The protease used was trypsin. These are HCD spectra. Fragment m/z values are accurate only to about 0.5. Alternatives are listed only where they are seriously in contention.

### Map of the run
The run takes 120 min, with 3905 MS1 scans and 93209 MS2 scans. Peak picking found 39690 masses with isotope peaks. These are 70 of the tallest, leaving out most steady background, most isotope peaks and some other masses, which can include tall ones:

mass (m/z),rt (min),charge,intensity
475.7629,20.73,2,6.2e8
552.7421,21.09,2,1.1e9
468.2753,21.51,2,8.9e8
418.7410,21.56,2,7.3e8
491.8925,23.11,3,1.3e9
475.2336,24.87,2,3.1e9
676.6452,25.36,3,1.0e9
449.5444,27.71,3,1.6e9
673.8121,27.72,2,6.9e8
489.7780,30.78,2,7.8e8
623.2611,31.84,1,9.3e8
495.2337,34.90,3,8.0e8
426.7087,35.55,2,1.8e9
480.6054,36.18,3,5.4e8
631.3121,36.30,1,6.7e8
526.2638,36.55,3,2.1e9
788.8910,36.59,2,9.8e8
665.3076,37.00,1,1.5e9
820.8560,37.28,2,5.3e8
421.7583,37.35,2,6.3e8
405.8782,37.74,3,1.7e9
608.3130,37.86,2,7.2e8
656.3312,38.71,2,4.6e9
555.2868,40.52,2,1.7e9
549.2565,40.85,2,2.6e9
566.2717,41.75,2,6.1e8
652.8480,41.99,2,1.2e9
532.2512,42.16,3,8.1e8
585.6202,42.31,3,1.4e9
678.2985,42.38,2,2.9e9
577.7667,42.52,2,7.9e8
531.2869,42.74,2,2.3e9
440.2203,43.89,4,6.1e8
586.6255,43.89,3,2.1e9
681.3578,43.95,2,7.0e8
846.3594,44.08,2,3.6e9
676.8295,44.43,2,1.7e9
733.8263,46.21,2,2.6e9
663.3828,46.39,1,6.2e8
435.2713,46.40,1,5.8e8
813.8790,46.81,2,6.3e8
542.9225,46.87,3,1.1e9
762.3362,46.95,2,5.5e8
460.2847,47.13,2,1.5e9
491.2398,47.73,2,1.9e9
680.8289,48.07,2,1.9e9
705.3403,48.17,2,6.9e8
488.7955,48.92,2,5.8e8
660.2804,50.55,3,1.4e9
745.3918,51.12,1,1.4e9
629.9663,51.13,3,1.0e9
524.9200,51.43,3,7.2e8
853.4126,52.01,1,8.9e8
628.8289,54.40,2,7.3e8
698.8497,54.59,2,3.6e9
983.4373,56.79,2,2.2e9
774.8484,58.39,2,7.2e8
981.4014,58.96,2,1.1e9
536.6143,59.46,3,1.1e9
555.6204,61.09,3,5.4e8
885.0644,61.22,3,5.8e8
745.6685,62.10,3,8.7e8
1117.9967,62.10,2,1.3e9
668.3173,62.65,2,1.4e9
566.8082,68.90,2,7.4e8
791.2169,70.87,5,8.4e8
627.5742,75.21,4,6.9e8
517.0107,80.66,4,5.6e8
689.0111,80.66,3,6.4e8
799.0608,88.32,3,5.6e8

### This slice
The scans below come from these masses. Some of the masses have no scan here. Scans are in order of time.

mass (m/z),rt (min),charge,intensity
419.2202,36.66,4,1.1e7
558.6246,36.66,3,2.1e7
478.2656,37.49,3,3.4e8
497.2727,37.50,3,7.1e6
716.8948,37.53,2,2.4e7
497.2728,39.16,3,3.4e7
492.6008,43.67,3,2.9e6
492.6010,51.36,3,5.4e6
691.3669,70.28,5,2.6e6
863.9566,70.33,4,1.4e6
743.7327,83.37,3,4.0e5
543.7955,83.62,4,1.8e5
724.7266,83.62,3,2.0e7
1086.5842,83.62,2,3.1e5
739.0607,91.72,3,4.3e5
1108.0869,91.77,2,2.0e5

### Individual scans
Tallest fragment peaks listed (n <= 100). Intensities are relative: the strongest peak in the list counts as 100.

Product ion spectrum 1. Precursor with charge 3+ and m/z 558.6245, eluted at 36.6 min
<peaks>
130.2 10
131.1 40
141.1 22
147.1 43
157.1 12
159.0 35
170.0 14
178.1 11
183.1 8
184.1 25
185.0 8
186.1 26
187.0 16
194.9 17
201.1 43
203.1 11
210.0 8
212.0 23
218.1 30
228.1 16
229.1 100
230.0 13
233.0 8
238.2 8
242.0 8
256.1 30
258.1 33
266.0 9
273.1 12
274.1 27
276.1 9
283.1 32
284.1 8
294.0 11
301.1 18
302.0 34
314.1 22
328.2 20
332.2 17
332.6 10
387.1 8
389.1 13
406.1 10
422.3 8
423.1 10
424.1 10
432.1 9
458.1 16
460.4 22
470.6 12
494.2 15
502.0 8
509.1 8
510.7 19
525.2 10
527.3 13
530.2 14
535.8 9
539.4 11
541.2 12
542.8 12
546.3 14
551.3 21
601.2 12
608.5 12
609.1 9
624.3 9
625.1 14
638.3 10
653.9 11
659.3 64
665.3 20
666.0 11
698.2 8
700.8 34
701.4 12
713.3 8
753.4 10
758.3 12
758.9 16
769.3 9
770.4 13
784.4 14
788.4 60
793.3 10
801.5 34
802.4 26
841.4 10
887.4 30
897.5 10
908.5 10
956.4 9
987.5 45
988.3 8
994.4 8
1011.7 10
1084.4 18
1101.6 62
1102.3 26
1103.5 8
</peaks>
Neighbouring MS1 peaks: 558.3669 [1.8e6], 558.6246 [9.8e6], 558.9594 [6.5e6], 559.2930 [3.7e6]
Marked peaks: y1 +K at 147.1; y3 +GK at 332.2; y4 +K at 460.4; y7 +NNL at 801.5; y9 +NW at 1101.6; y11^2 +DL at 665.3; y12^2 +A at 701.4; y13^2 +D at 758.3; b3 +ASD at 274.1; b2-18 at 141.1; b3-18 at 256.1; a2 at 131.1; a5 at 432.1; b9^2 or y8^2 at 494.2; y9^2 or b10^2 at 551.3; y8 or b9 at 987.5
Interpretation: ASDADLNWNNLKGKK - high, 99%

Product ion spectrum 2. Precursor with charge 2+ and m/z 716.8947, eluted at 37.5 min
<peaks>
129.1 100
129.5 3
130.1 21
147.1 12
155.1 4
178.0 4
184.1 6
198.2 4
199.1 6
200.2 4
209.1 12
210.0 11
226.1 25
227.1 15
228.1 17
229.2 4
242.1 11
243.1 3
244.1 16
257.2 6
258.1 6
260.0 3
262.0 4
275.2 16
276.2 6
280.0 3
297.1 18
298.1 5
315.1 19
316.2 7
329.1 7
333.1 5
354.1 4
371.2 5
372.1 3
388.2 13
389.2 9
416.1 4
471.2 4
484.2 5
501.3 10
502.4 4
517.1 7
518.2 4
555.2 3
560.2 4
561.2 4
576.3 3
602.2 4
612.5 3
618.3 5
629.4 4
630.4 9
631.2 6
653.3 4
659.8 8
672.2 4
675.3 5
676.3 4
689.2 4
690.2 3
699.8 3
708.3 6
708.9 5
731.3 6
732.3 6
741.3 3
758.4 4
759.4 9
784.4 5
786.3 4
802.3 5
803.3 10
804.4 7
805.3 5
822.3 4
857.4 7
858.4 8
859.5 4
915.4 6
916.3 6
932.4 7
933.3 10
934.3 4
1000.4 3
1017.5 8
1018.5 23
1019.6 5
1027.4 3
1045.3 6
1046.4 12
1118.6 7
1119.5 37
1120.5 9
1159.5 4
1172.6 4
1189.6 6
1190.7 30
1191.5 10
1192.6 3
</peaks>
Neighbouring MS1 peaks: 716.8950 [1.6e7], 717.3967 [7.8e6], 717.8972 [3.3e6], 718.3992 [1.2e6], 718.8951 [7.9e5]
Marked peaks: y1 +K at 147.1; y2 +K at 275.2; y3 +L at 388.2; y4 +I at 501.3; y5 +Q at 629.4; y6 +E at 758.4; y7 +V at 857.4; y8 +C[Carbamidomethyl] at 1017.5; y9 +T at 1118.6; y10 +A at 1189.6; b2 +DK at 244.1; b3 +A at 315.1; b4 +T at 416.1; b5 +C[Carbamidomethyl] at 576.3; b6 +V at 675.3; b7 +E at 804.4; b8 +Q at 932.4; y1-18 at 129.1; y2-18 at 257.2; y2-17 at 258.1; y5-17 at 612.5; y10-17 at 1172.6; b2-18 at 226.1; b3-18 at 297.1; b7-18 at 786.3; b8-17 at 915.4; b9-18 at 1027.4; y4 13C at 502.4; b7 13C at 805.3
Interpretation: DKATC[Carbamidomethyl]VEQILKK - high, 99%

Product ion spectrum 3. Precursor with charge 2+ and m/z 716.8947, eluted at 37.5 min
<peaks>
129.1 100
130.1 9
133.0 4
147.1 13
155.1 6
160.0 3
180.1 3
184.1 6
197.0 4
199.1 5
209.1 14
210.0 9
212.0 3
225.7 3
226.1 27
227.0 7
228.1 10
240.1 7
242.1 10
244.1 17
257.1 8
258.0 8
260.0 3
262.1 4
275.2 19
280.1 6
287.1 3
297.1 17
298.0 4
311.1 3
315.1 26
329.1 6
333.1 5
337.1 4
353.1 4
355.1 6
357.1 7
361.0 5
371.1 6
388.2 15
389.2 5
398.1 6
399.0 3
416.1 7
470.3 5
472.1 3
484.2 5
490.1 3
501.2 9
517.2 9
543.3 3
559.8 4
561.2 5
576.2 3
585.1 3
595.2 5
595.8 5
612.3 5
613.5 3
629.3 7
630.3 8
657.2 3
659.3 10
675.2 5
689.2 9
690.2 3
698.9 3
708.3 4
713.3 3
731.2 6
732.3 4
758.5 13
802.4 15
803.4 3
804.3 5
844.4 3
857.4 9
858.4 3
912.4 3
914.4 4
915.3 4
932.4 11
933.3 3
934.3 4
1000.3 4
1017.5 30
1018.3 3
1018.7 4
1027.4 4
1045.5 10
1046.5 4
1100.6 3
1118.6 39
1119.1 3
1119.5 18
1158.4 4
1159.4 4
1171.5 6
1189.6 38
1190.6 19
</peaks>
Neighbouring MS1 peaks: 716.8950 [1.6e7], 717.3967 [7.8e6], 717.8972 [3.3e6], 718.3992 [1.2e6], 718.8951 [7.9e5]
Same precursor as scan 2 and at about the same time. Recurring here: that scan's y3, y4, y5, y6, y7, y8, y9 and y10.
Marked peaks: y1 +K at 147.1; y2 +K at 275.2; y3 +L at 388.2; y4 +I at 501.2; y5 +Q at 629.3; y6 +E at 758.5; y7 +V at 857.4; y8 +C[Carbamidomethyl] at 1017.5; y9 +T at 1118.6; y10 +A at 1189.6; y11^2 +K at 659.3; b2 +DK at 244.1; b3 +A at 315.1; b4 +T at 416.1; b5 +C[Carbamidomethyl] at 576.2; b6 +V at 675.2; b7 +E at 804.3; b8 +Q at 932.4; b9 +I at 1045.5; b10 +L at 1158.4; y1-18 at 129.1; y2-18 at 257.1; y5-17 at 612.3; y9-18 at 1100.6; y10-18 at 1171.5; b2-18 at 226.1; b3-18 at 297.1; b4-18 at 398.1; b6-18 at 657.2; b8-18 at 914.4; b9-18 at 1027.4; a3 at 287.1; y3 13C at 389.2; y5-17 13C at 613.5; y7 13C at 858.4; b8 13C at 933.3; y8 13C at 1018.3; b9 13C at 1046.5; y10 13C at 1190.6
Interpretation: DKATC[Carbamidomethyl]VEQILKK - high, 99%

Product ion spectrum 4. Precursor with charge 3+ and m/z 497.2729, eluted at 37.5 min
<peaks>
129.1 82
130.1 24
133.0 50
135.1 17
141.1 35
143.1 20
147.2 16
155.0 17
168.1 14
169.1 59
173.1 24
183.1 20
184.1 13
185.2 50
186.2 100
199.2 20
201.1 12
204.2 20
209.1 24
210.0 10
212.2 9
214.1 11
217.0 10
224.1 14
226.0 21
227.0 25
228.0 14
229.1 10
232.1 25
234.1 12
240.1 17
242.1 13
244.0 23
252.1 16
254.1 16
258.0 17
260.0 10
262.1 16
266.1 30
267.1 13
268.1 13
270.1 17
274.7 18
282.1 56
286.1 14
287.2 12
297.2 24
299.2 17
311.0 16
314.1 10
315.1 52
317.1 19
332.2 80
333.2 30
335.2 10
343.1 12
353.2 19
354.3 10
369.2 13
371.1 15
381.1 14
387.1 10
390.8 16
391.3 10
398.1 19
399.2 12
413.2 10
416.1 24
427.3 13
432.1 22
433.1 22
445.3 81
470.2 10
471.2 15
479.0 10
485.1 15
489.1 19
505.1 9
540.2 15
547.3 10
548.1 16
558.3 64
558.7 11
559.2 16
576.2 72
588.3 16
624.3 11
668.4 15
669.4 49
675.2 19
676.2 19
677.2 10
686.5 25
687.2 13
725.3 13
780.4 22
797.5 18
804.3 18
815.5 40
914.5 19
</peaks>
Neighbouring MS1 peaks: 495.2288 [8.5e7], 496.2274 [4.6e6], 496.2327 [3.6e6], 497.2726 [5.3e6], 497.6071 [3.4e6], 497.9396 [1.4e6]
Against scan 2, the neutral mass is about 57.02 Da heavier. The peaks in common include that scan's b2, b3, b5, b6 and b7. Moved by the same mass: scan 2's y2 to 332.2, y3 to 445.3, y4 to 558.3, y5 to 686.5, y6 to 815.5.
Marked peaks: y2 +K[Carbamidomethyl]K at 332.2; y3 +L at 445.3; y4 +I at 558.3; y5 +Q at 686.5; y6 +E at 815.5; y7 +V at 914.5; y9^2 +TC[Carbamidomethyl] at 588.3; b2 +DK at 244.0; b3 +A at 315.1; b5 +TC[Carbamidomethyl] at 576.2; b6 +V at 675.2; b7 +E at 804.3; y1-18 at 129.1; y2-18 at 314.1; y3-18 at 427.3; y5-18 at 668.4; y5-17 at 669.4; b2-18 at 226.0; b4-18 at 398.1
Interpretation: DKATC[Carbamidomethyl]VEQILK[Carbamidomethyl]K - medium, 75%

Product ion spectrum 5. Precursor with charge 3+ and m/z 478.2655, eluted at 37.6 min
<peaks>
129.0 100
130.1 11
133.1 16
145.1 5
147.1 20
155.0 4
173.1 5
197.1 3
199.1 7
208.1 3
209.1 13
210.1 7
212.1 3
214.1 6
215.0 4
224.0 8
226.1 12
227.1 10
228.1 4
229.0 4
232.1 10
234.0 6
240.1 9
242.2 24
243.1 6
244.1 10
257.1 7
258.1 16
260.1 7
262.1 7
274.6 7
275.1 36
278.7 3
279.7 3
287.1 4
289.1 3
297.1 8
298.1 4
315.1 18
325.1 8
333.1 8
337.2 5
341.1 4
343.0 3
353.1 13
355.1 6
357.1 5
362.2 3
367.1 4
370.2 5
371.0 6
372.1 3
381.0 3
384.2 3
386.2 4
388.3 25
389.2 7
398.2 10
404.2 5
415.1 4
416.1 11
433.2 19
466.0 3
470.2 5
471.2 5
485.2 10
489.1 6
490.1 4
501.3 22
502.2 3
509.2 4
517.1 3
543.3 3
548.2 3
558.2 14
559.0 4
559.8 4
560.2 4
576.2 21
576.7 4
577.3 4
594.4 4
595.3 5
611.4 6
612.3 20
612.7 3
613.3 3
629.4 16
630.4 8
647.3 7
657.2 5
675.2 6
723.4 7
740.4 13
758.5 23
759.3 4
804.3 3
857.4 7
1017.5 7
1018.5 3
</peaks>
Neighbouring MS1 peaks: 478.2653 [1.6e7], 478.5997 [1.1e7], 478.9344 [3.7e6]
The same neutral mass as scan 2, in a different charge state and at about the same time. Recurring here: that scan's b7, y1, y2, y3, y4, y5, y6 and y7.
Marked peaks: y1 +K at 147.1; y2 +K at 275.1; y3 +L at 388.3; y4 +I at 501.3; y5 +Q at 629.4; y6 +E at 758.5; y7 +V at 857.4; y9^2 +TC[Carbamidomethyl] at 559.8; y10^2 +A at 595.3; b2 +DK at 244.1; b3 +A at 315.1; b4 +T at 416.1; b4^2 at 209.1; b5 +C[Carbamidomethyl] at 576.2; b6 +V at 675.2; b7 +E at 804.3; y1-18 at 129.0; y2-17 at 258.1; y5-18 at 611.4; y5-17 at 612.3; b2-18 at 226.1; b3-18 at 297.1; b4-18 at 398.2; b5-18 at 558.2; y3 13C at 389.2; y4 13C at 502.2; b5-18 13C at 559.0; y5 13C at 630.4; y6 13C at 759.3
Interpretation: DKATC[Carbamidomethyl]VEQILKK - high, 99%

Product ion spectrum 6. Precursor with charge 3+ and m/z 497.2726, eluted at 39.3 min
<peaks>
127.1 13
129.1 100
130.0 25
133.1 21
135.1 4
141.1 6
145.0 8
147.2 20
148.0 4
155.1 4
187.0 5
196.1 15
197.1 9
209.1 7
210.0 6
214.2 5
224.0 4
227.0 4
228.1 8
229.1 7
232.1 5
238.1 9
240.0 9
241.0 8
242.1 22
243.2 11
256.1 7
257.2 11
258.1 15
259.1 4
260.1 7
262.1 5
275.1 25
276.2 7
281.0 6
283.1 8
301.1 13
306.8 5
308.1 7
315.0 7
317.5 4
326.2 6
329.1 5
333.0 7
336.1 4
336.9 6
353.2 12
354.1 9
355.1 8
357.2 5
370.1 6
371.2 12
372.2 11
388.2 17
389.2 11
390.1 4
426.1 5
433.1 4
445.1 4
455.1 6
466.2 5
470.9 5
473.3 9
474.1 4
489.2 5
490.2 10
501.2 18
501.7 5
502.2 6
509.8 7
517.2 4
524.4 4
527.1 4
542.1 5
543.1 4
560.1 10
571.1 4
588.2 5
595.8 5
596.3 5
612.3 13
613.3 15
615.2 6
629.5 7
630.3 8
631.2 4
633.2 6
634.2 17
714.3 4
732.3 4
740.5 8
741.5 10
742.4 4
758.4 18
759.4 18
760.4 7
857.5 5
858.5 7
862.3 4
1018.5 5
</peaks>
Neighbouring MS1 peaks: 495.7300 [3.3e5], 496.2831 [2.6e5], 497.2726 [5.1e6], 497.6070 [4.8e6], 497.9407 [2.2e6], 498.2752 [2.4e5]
Against scan 2, the neutral mass is about 57.02 Da heavier. The peaks in common include that scan's y1, y2, y3, y4, y5, y6 and y7. Shifted by that mass: scan 2's b2 to 301.1, b4 to 473.3, b5 to 633.2, b6 to 732.3.
Marked peaks: y1 +K at 147.2; y2 +K at 275.1; y3 +L at 388.2; y4 +I at 501.2; y5 +Q at 629.5; y6 +E at 758.4; y7 +V at 857.5; y9^2 +TC[Carbamidomethyl] at 560.1; b2 +[Carbamidomethyl]-DK at 301.1; b4 +AT at 473.3; b5 +C[Carbamidomethyl] at 633.2; b6 +V at 732.3; y1-18 at 129.1; y2-18 at 257.2; y2-17 at 258.1; y5-17 at 612.3; b2-18 at 283.1; a1 at 145.0
Interpretation: [Carbamidomethyl]-DKATC[Carbamidomethyl]VEQILKK - low, 55%; D[Carbamidomethyl]KATC[Carbamidomethyl]VEQILKK - very low, 15%; DK[Carbamidomethyl]ATC[Carbamidomethyl]VEQILKK - very low, 5%
The doubt is over which residue is modified.

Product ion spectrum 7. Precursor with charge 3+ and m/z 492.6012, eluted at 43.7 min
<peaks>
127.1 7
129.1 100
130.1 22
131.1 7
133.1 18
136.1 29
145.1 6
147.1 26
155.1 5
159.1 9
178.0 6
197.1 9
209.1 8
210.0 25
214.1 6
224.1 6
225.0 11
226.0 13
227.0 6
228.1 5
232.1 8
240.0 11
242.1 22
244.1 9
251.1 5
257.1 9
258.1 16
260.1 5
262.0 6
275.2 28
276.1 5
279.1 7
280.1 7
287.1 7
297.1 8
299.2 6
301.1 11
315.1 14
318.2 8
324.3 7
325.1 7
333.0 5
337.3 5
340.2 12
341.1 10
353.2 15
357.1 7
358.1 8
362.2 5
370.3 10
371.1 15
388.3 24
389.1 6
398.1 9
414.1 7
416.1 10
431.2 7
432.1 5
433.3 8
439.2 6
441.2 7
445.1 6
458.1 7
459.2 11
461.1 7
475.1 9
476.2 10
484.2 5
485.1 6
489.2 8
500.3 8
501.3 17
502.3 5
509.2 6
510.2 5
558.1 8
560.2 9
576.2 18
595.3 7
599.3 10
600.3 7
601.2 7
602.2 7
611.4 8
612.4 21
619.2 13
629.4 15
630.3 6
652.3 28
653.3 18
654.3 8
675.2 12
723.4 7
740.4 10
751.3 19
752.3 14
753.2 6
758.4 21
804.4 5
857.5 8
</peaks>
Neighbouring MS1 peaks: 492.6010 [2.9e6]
Against scan 2, this peptide measures about 43.01 Da heavier. The peaks in common include scan 2's y1, y2, y3, y4, y5, y6 and y7. Shifted by that mass: scan 2's b2 to 287.1, b3 to 358.1, b4 to 459.2, b5 to 619.2.
Marked peaks: y1 +K at 147.1; y2 +K at 275.2; y3 +L at 388.3; y4 +I at 501.3; y5 +Q at 629.4; y5^2 at 315.1; y6 +E at 758.4; y7 +V at 857.5; y10^2 +ATC[Carbamidomethyl] at 595.3; b1 +[Carbamyl]-D at 159.1; b2 +K at 287.1; b3 +A at 358.1; b4 +T at 459.2; b5 +C[Carbamidomethyl] at 619.2; y1-18 at 129.1; y2-17 at 258.1; y3-18 at 370.3; y5-18 at 611.4; y5-17 at 612.4; b4-18 at 441.2; b3-18 or y8^3 at 340.2; y3 13C at 389.1; y4 13C at 502.3; y5 13C at 630.3
Interpretation: [Carbamyl]-DKATC[Carbamidomethyl]VEQILKK - fairly high, 85%

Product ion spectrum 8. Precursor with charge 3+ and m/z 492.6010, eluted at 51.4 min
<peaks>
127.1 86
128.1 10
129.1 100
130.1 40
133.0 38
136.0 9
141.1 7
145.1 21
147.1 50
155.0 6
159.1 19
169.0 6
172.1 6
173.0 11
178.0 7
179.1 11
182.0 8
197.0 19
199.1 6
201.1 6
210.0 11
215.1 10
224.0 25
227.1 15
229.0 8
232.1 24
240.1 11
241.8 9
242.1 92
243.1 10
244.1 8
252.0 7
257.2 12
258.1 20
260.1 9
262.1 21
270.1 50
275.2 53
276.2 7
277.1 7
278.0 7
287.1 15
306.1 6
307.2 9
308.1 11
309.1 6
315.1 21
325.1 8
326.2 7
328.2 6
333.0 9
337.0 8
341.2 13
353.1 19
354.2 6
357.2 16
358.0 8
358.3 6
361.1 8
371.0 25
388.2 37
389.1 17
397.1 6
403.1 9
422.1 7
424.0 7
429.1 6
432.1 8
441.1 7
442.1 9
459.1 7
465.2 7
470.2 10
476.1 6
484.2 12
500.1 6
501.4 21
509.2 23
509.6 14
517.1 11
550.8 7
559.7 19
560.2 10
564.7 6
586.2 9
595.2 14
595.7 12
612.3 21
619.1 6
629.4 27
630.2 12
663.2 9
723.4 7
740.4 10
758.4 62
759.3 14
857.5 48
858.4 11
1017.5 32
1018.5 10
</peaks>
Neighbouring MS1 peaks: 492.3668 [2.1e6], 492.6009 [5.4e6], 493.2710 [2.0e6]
Same precursor as scan 7, but 8 min later. Recurring here: that scan's y1, y2, y3, y4, y5, y6, y7 and y10^2.
Marked peaks: y1 +K at 147.1; y2 +K at 275.2; y3 +L at 388.2; y4 +I at 501.4; y5 +Q at 629.4; y6 +E at 758.4; y7 +V at 857.5; y8 +C[Carbamidomethyl] at 1017.5; y8^2 at 509.2; y9^2 +T at 559.7; y10^2 +A at 595.2; b1 +[Carbamyl]-D at 159.1; b2 +K at 287.1; b4 +AT at 459.1; b5 +C[Carbamidomethyl] at 619.1; y1-18 at 129.1; y2-18 at 257.2; y5-17 at 612.3; y9-18^2 at 550.8; b4-18 at 441.1; y5 13C at 630.2; y6 13C at 759.3; y7 13C at 858.4; y8 13C at 1018.5
Interpretation: [Carbamyl]-DKATC[Carbamidomethyl]VEQILKK - fairly high, 85%

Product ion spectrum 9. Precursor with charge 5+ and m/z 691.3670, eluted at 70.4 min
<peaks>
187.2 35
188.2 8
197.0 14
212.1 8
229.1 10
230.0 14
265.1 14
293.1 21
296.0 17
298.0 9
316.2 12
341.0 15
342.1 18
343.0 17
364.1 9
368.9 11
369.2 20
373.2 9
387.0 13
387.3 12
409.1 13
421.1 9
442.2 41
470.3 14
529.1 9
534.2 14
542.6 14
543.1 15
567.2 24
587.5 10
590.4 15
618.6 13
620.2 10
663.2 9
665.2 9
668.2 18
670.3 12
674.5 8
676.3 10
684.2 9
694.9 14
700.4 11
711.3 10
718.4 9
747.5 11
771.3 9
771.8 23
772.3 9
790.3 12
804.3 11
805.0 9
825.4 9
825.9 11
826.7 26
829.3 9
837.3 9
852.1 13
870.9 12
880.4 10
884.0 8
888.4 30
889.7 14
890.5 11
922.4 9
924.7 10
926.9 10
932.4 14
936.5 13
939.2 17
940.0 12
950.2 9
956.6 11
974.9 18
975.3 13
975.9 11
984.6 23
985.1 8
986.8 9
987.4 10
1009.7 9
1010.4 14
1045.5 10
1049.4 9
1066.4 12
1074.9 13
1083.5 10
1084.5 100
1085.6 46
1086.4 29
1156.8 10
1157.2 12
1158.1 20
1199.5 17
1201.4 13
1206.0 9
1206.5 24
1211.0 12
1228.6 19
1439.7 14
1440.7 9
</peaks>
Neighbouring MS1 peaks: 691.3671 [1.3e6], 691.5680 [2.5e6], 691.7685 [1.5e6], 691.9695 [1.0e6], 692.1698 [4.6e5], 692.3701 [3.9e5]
Marked peaks: y4 at 442.2; y6 +EF at 718.4; y8 +VA at 888.4; y9 +V at 987.4; y10 +P at 1084.5; y13 +NLK at 1439.7; y18^2 at 974.9; y19^2 +A at 1010.4; y21^2 +YE at 1156.8; b4 at 387.0; b7 +VTL at 700.4; b3-18 at 298.0; y7-17 or b16-18^2 at 772.3; y10 13C at 1085.6; y13 13C at 1440.7
Interpretation: EADAVTLDGGLVYEAGLKPNNLKPVVAEFHGTK - high, 99%

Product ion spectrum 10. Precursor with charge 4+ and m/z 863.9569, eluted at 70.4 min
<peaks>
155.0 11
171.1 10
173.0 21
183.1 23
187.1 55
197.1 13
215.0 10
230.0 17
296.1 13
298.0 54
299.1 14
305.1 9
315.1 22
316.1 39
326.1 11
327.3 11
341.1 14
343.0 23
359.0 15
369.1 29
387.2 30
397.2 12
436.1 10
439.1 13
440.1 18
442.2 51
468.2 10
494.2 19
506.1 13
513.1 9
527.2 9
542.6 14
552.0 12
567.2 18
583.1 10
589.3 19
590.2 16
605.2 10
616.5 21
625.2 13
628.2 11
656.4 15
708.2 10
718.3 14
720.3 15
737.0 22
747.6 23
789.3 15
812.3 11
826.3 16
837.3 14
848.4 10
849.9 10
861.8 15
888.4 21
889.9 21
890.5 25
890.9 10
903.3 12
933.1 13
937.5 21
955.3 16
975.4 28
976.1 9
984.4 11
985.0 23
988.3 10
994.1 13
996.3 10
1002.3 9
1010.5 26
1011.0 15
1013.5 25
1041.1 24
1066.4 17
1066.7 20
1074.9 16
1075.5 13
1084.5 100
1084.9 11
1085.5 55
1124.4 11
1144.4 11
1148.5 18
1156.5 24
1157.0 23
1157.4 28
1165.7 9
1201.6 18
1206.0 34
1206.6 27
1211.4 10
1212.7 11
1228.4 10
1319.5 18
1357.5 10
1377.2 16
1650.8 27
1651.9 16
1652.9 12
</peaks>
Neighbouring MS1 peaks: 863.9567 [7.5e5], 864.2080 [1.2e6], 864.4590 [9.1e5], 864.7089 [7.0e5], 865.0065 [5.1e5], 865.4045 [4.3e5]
Same neutral mass as scan 9, in a different charge state and at about the same time. The peaks in common include that scan's b4, y4, y6, y8, y10, y19^2 and y21^2.
Marked peaks: y3 +GTK at 305.1; y4 +H at 442.2; y5 +F at 589.3; y6 +E at 718.3; y7 +A at 789.3; y8 +V at 888.4; y10 +PV at 1084.5; y11 +K at 1212.7; y13^2 +NL at 720.3; y15 +PN at 1650.8; y16^2 +K at 890.5; y19^2 +AGL at 1010.5; y20^2 +E at 1075.5; y21^2 +Y at 1156.5; y22^2 +V at 1206.0; y26^2 at 1377.2; b3 +EAD at 316.1; b4 +A at 387.2; b2-18 at 183.1; b3-18 at 298.0; b4-18 at 369.1; b5-18 at 468.2; a2 at 173.0; y15 13C at 1651.9
Interpretation: EADAVTLDGGLVYEAGLKPNNLKPVVAEFHGTK - high, 99%

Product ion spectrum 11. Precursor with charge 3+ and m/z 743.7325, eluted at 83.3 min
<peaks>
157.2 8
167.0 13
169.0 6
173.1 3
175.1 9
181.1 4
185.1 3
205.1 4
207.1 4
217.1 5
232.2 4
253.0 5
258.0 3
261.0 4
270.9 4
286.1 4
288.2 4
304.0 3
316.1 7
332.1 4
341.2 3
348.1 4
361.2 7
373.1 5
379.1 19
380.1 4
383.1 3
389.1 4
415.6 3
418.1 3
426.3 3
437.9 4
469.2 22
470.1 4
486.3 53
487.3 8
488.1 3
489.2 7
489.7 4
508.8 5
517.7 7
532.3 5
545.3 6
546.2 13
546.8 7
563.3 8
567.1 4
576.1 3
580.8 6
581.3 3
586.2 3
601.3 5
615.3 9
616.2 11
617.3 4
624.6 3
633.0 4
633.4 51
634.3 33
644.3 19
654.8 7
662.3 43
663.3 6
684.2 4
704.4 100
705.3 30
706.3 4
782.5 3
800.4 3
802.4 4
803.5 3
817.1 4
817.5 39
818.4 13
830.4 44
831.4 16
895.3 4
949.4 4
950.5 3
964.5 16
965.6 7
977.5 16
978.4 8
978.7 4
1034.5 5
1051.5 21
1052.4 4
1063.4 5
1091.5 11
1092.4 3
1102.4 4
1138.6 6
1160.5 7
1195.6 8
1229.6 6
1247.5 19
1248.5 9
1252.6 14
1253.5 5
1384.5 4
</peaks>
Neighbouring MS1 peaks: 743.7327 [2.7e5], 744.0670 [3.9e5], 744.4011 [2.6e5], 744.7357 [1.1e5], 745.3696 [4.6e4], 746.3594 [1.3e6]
Marked peaks: y1 +R at 175.1; y2 +L at 288.2; y4 +PT at 486.3; y5 +F at 633.4; y6 +A at 704.4; y7 +L at 817.5; y8 +F at 964.5; y9 +S at 1051.5; y10 +S at 1138.6; y11 +G at 1195.6; y12 +G at 1252.6; b2 +AL at 185.1; b3 +H[Carbamidomethyl] at 379.1; b5 +PS at 563.3; b6 +V at 662.3; b8 +PA at 830.4; b9 +F at 977.5; b10^2 +G at 517.7; b11 +G at 1091.5; b11^2 at 546.2; y4-17 at 469.2; y5-18 at 615.3; y5-17 at 616.2; b2-18 at 167.0; b3-18 at 361.2; b5-18 at 545.3; b6-18 at 644.3; b12-18 at 1160.5; b13-18 at 1247.5; b3 13C at 380.1; y4-17 13C at 470.1; y4 13C at 487.3; y5-17 13C at 617.3; b6 13C at 663.3; y6 13C at 705.3; y7 13C at 818.4; b8 13C at 831.4; y8 13C at 965.6; b9 13C at 978.4; y9 13C at 1052.4; b11 13C at 1092.4; b13-18 13C at 1248.5; y12 13C at 1253.5
Interpretation: ALH[Carbamidomethyl]PSVPAFGGSSFLAFPTLR - medium, 65%; [Carbamidomethyl]-ALHPSVPAFGGSSFLAFPTLR - very low, 5%
The doubt is over which residue is modified.

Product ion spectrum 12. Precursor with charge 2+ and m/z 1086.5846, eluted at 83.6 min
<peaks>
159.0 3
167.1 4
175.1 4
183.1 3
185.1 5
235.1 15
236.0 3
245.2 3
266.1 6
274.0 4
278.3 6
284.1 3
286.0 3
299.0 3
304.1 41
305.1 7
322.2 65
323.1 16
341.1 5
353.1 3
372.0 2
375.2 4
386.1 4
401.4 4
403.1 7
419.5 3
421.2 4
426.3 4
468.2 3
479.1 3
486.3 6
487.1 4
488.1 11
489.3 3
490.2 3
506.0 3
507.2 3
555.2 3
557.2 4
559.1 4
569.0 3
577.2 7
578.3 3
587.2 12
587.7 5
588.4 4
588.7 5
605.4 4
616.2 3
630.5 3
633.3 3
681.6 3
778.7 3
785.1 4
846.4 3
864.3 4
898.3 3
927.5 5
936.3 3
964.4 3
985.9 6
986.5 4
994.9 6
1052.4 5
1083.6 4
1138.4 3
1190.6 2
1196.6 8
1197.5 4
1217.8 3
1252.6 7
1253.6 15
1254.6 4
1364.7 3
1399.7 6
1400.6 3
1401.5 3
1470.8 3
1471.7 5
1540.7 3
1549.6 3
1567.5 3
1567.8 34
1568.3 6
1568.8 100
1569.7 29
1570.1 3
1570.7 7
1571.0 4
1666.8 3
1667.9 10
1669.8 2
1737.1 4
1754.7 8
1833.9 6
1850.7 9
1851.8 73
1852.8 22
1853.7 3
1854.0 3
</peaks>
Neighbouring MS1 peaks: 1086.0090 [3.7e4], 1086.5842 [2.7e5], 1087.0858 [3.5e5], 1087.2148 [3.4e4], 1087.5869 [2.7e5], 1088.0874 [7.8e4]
Marked peaks: y1 +R at 175.1; y4 +PTL at 486.3; y5 +F at 633.3; y12 at 1252.6; y13 +F at 1399.7; y14 +A at 1470.8; y15 +P at 1567.8; b2 +AL at 185.1; b3 +H at 322.2; b6 +PSV at 605.4; y4-18 at 468.2; y18-17 at 1833.9; b2-18 at 167.1; b3-18 at 304.1; b5-18 at 488.1; b6-18 at 587.2; b13-18 at 1190.6; b5-18 13C at 489.3; y13 13C at 1400.6
Interpretation: ALHPSVPAFGGSSFLAFPTLR - high, 99%

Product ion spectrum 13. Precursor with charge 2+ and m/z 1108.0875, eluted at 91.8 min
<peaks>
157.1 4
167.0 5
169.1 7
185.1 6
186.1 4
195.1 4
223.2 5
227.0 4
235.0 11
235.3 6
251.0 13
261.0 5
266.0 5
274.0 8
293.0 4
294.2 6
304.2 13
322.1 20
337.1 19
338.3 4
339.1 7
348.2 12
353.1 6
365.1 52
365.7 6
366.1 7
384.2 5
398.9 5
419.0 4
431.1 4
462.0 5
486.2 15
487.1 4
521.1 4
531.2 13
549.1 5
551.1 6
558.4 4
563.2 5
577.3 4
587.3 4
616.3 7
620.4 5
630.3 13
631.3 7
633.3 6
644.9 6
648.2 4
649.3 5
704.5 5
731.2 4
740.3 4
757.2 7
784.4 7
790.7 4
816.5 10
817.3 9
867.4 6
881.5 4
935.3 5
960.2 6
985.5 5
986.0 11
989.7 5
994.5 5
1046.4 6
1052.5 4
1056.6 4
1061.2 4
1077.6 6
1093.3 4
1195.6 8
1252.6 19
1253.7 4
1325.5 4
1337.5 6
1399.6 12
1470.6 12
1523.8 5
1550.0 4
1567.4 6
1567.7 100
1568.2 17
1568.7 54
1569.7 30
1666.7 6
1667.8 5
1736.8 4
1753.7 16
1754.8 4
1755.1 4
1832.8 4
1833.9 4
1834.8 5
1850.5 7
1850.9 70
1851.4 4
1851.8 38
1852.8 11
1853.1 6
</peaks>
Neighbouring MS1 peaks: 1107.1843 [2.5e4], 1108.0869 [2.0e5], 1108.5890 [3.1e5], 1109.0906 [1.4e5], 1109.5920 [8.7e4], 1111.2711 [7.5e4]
Against scan 12, this peptide measures about 43.01 Da heavier. Recurring here: that scan's y4, y5, y12, y13, y14 and y15. Moved by the same mass: that scan's b3 to 365.1, b6 to 648.2.
Marked peaks: y4 at 486.2; y5 +F at 633.3; y6 +A at 704.5; y11 at 1195.6; y12 +G at 1252.6; y13 +F at 1399.6; y14 +A at 1470.6; y15 +P at 1567.7; y15^2 at 784.4; y17 +SV at 1753.7; y18 +P at 1850.9; y19^2 +H at 994.5; b3 +[Carbamyl]-ALH at 365.1; b4 +P at 462.0; b5 +S at 549.1; b6 +V at 648.2; b8 +PA at 816.5; y1-18 at 157.1; y5-17 at 616.3; y17-17 at 1736.8; y18-18 at 1832.8; b5-18 at 531.2; b6-18 at 630.3; a3 at 337.1; a5 at 521.1; a9 at 935.3; y4 13C at 487.1; y12 13C at 1253.7; y17 13C at 1754.8
Interpretation: [Carbamyl]-ALHPSVPAFGGSSFLAFPTLR - fairly high, 85%

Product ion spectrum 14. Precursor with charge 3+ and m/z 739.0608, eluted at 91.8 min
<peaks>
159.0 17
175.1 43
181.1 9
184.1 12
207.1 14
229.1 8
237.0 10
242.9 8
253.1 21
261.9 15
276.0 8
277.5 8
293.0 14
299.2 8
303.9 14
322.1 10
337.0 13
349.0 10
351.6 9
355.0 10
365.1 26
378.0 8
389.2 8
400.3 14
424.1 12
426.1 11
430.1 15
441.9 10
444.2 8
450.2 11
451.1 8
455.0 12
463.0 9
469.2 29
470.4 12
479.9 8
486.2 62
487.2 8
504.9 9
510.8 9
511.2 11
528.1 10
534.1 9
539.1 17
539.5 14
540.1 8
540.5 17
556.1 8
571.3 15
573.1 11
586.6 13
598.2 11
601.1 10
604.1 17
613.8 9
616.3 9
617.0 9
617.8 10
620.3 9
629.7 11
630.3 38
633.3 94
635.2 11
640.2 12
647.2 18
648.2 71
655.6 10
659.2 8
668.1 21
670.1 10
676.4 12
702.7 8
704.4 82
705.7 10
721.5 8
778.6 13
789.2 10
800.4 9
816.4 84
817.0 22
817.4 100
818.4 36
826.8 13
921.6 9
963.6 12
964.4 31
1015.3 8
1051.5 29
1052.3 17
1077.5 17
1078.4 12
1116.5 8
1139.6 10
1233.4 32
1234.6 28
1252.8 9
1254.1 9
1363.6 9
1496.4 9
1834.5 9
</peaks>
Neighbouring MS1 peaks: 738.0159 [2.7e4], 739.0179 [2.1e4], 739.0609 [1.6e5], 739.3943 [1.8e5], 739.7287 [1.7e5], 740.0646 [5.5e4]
The same neutral mass as scan 13, at another charge and at about the same time. Shared peaks include scan 13's b3, b6, b8, y4, y5 and y6.
Marked peaks: y1 +R at 175.1; y3 +TL at 389.2; y4 +P at 486.2; y5 +F at 633.3; y6 +A at 704.4; y7 +L at 817.4; y9 +SF at 1051.5; y11^2 +GS at 598.2; b3 +[Carbamyl]-ALH at 365.1; b6 +PSV at 648.2; b8 +PA at 816.4; b9 +F at 963.6; b10^2 +G at 511.2; b11 +G at 1077.5; b11^2 at 539.1; y4-17 at 469.2; y5-17 at 616.3; y7-17 at 800.4; b4-18 at 444.2; b6-18 at 630.3; b13-18 at 1233.4; a3 at 337.0; a6 at 620.3; y8 or b19^2 at 964.4; y4 13C at 487.2; y7 13C at 818.4; y9 13C at 1052.3; b11 13C at 1078.4; b13-18 13C at 1234.6
Interpretation: [Carbamyl]-ALHPSVPAFGGSSFLAFPTLR - low, 55%

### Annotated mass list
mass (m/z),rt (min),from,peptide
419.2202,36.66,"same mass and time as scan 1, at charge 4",ASDADLNWNNLKGKK
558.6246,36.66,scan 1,ASDADLNWNNLKGKK
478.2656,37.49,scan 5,DKATC[Carbamidomethyl]VEQILKK
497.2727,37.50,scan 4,DKATC[Carbamidomethyl]VEQILK[Carbamidomethyl]K (uncertain)
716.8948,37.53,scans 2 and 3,DKATC[Carbamidomethyl]VEQILKK
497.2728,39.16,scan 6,[Carbamidomethyl]-DKATC[Carbamidomethyl]VEQILKK (uncertain)
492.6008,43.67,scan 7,[Carbamyl]-DKATC[Carbamidomethyl]VEQILKK
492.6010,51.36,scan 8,[Carbamyl]-DKATC[Carbamidomethyl]VEQILKK
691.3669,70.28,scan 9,EADAVTLDGGLVYEAGLKPNNLKPVVAEFHGTK
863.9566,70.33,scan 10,EADAVTLDGGLVYEAGLKPNNLKPVVAEFHGTK
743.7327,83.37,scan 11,ALH[Carbamidomethyl]PSVPAFGGSSFLAFPTLR (uncertain)
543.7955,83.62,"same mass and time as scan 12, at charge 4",ALHPSVPAFGGSSFLAFPTLR
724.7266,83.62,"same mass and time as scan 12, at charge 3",ALHPSVPAFGGSSFLAFPTLR
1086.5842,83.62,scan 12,ALHPSVPAFGGSSFLAFPTLR
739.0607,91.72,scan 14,[Carbamyl]-ALHPSVPAFGGSSFLAFPTLR (uncertain)
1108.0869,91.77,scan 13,[Carbamyl]-ALHPSVPAFGGSSFLAFPTLR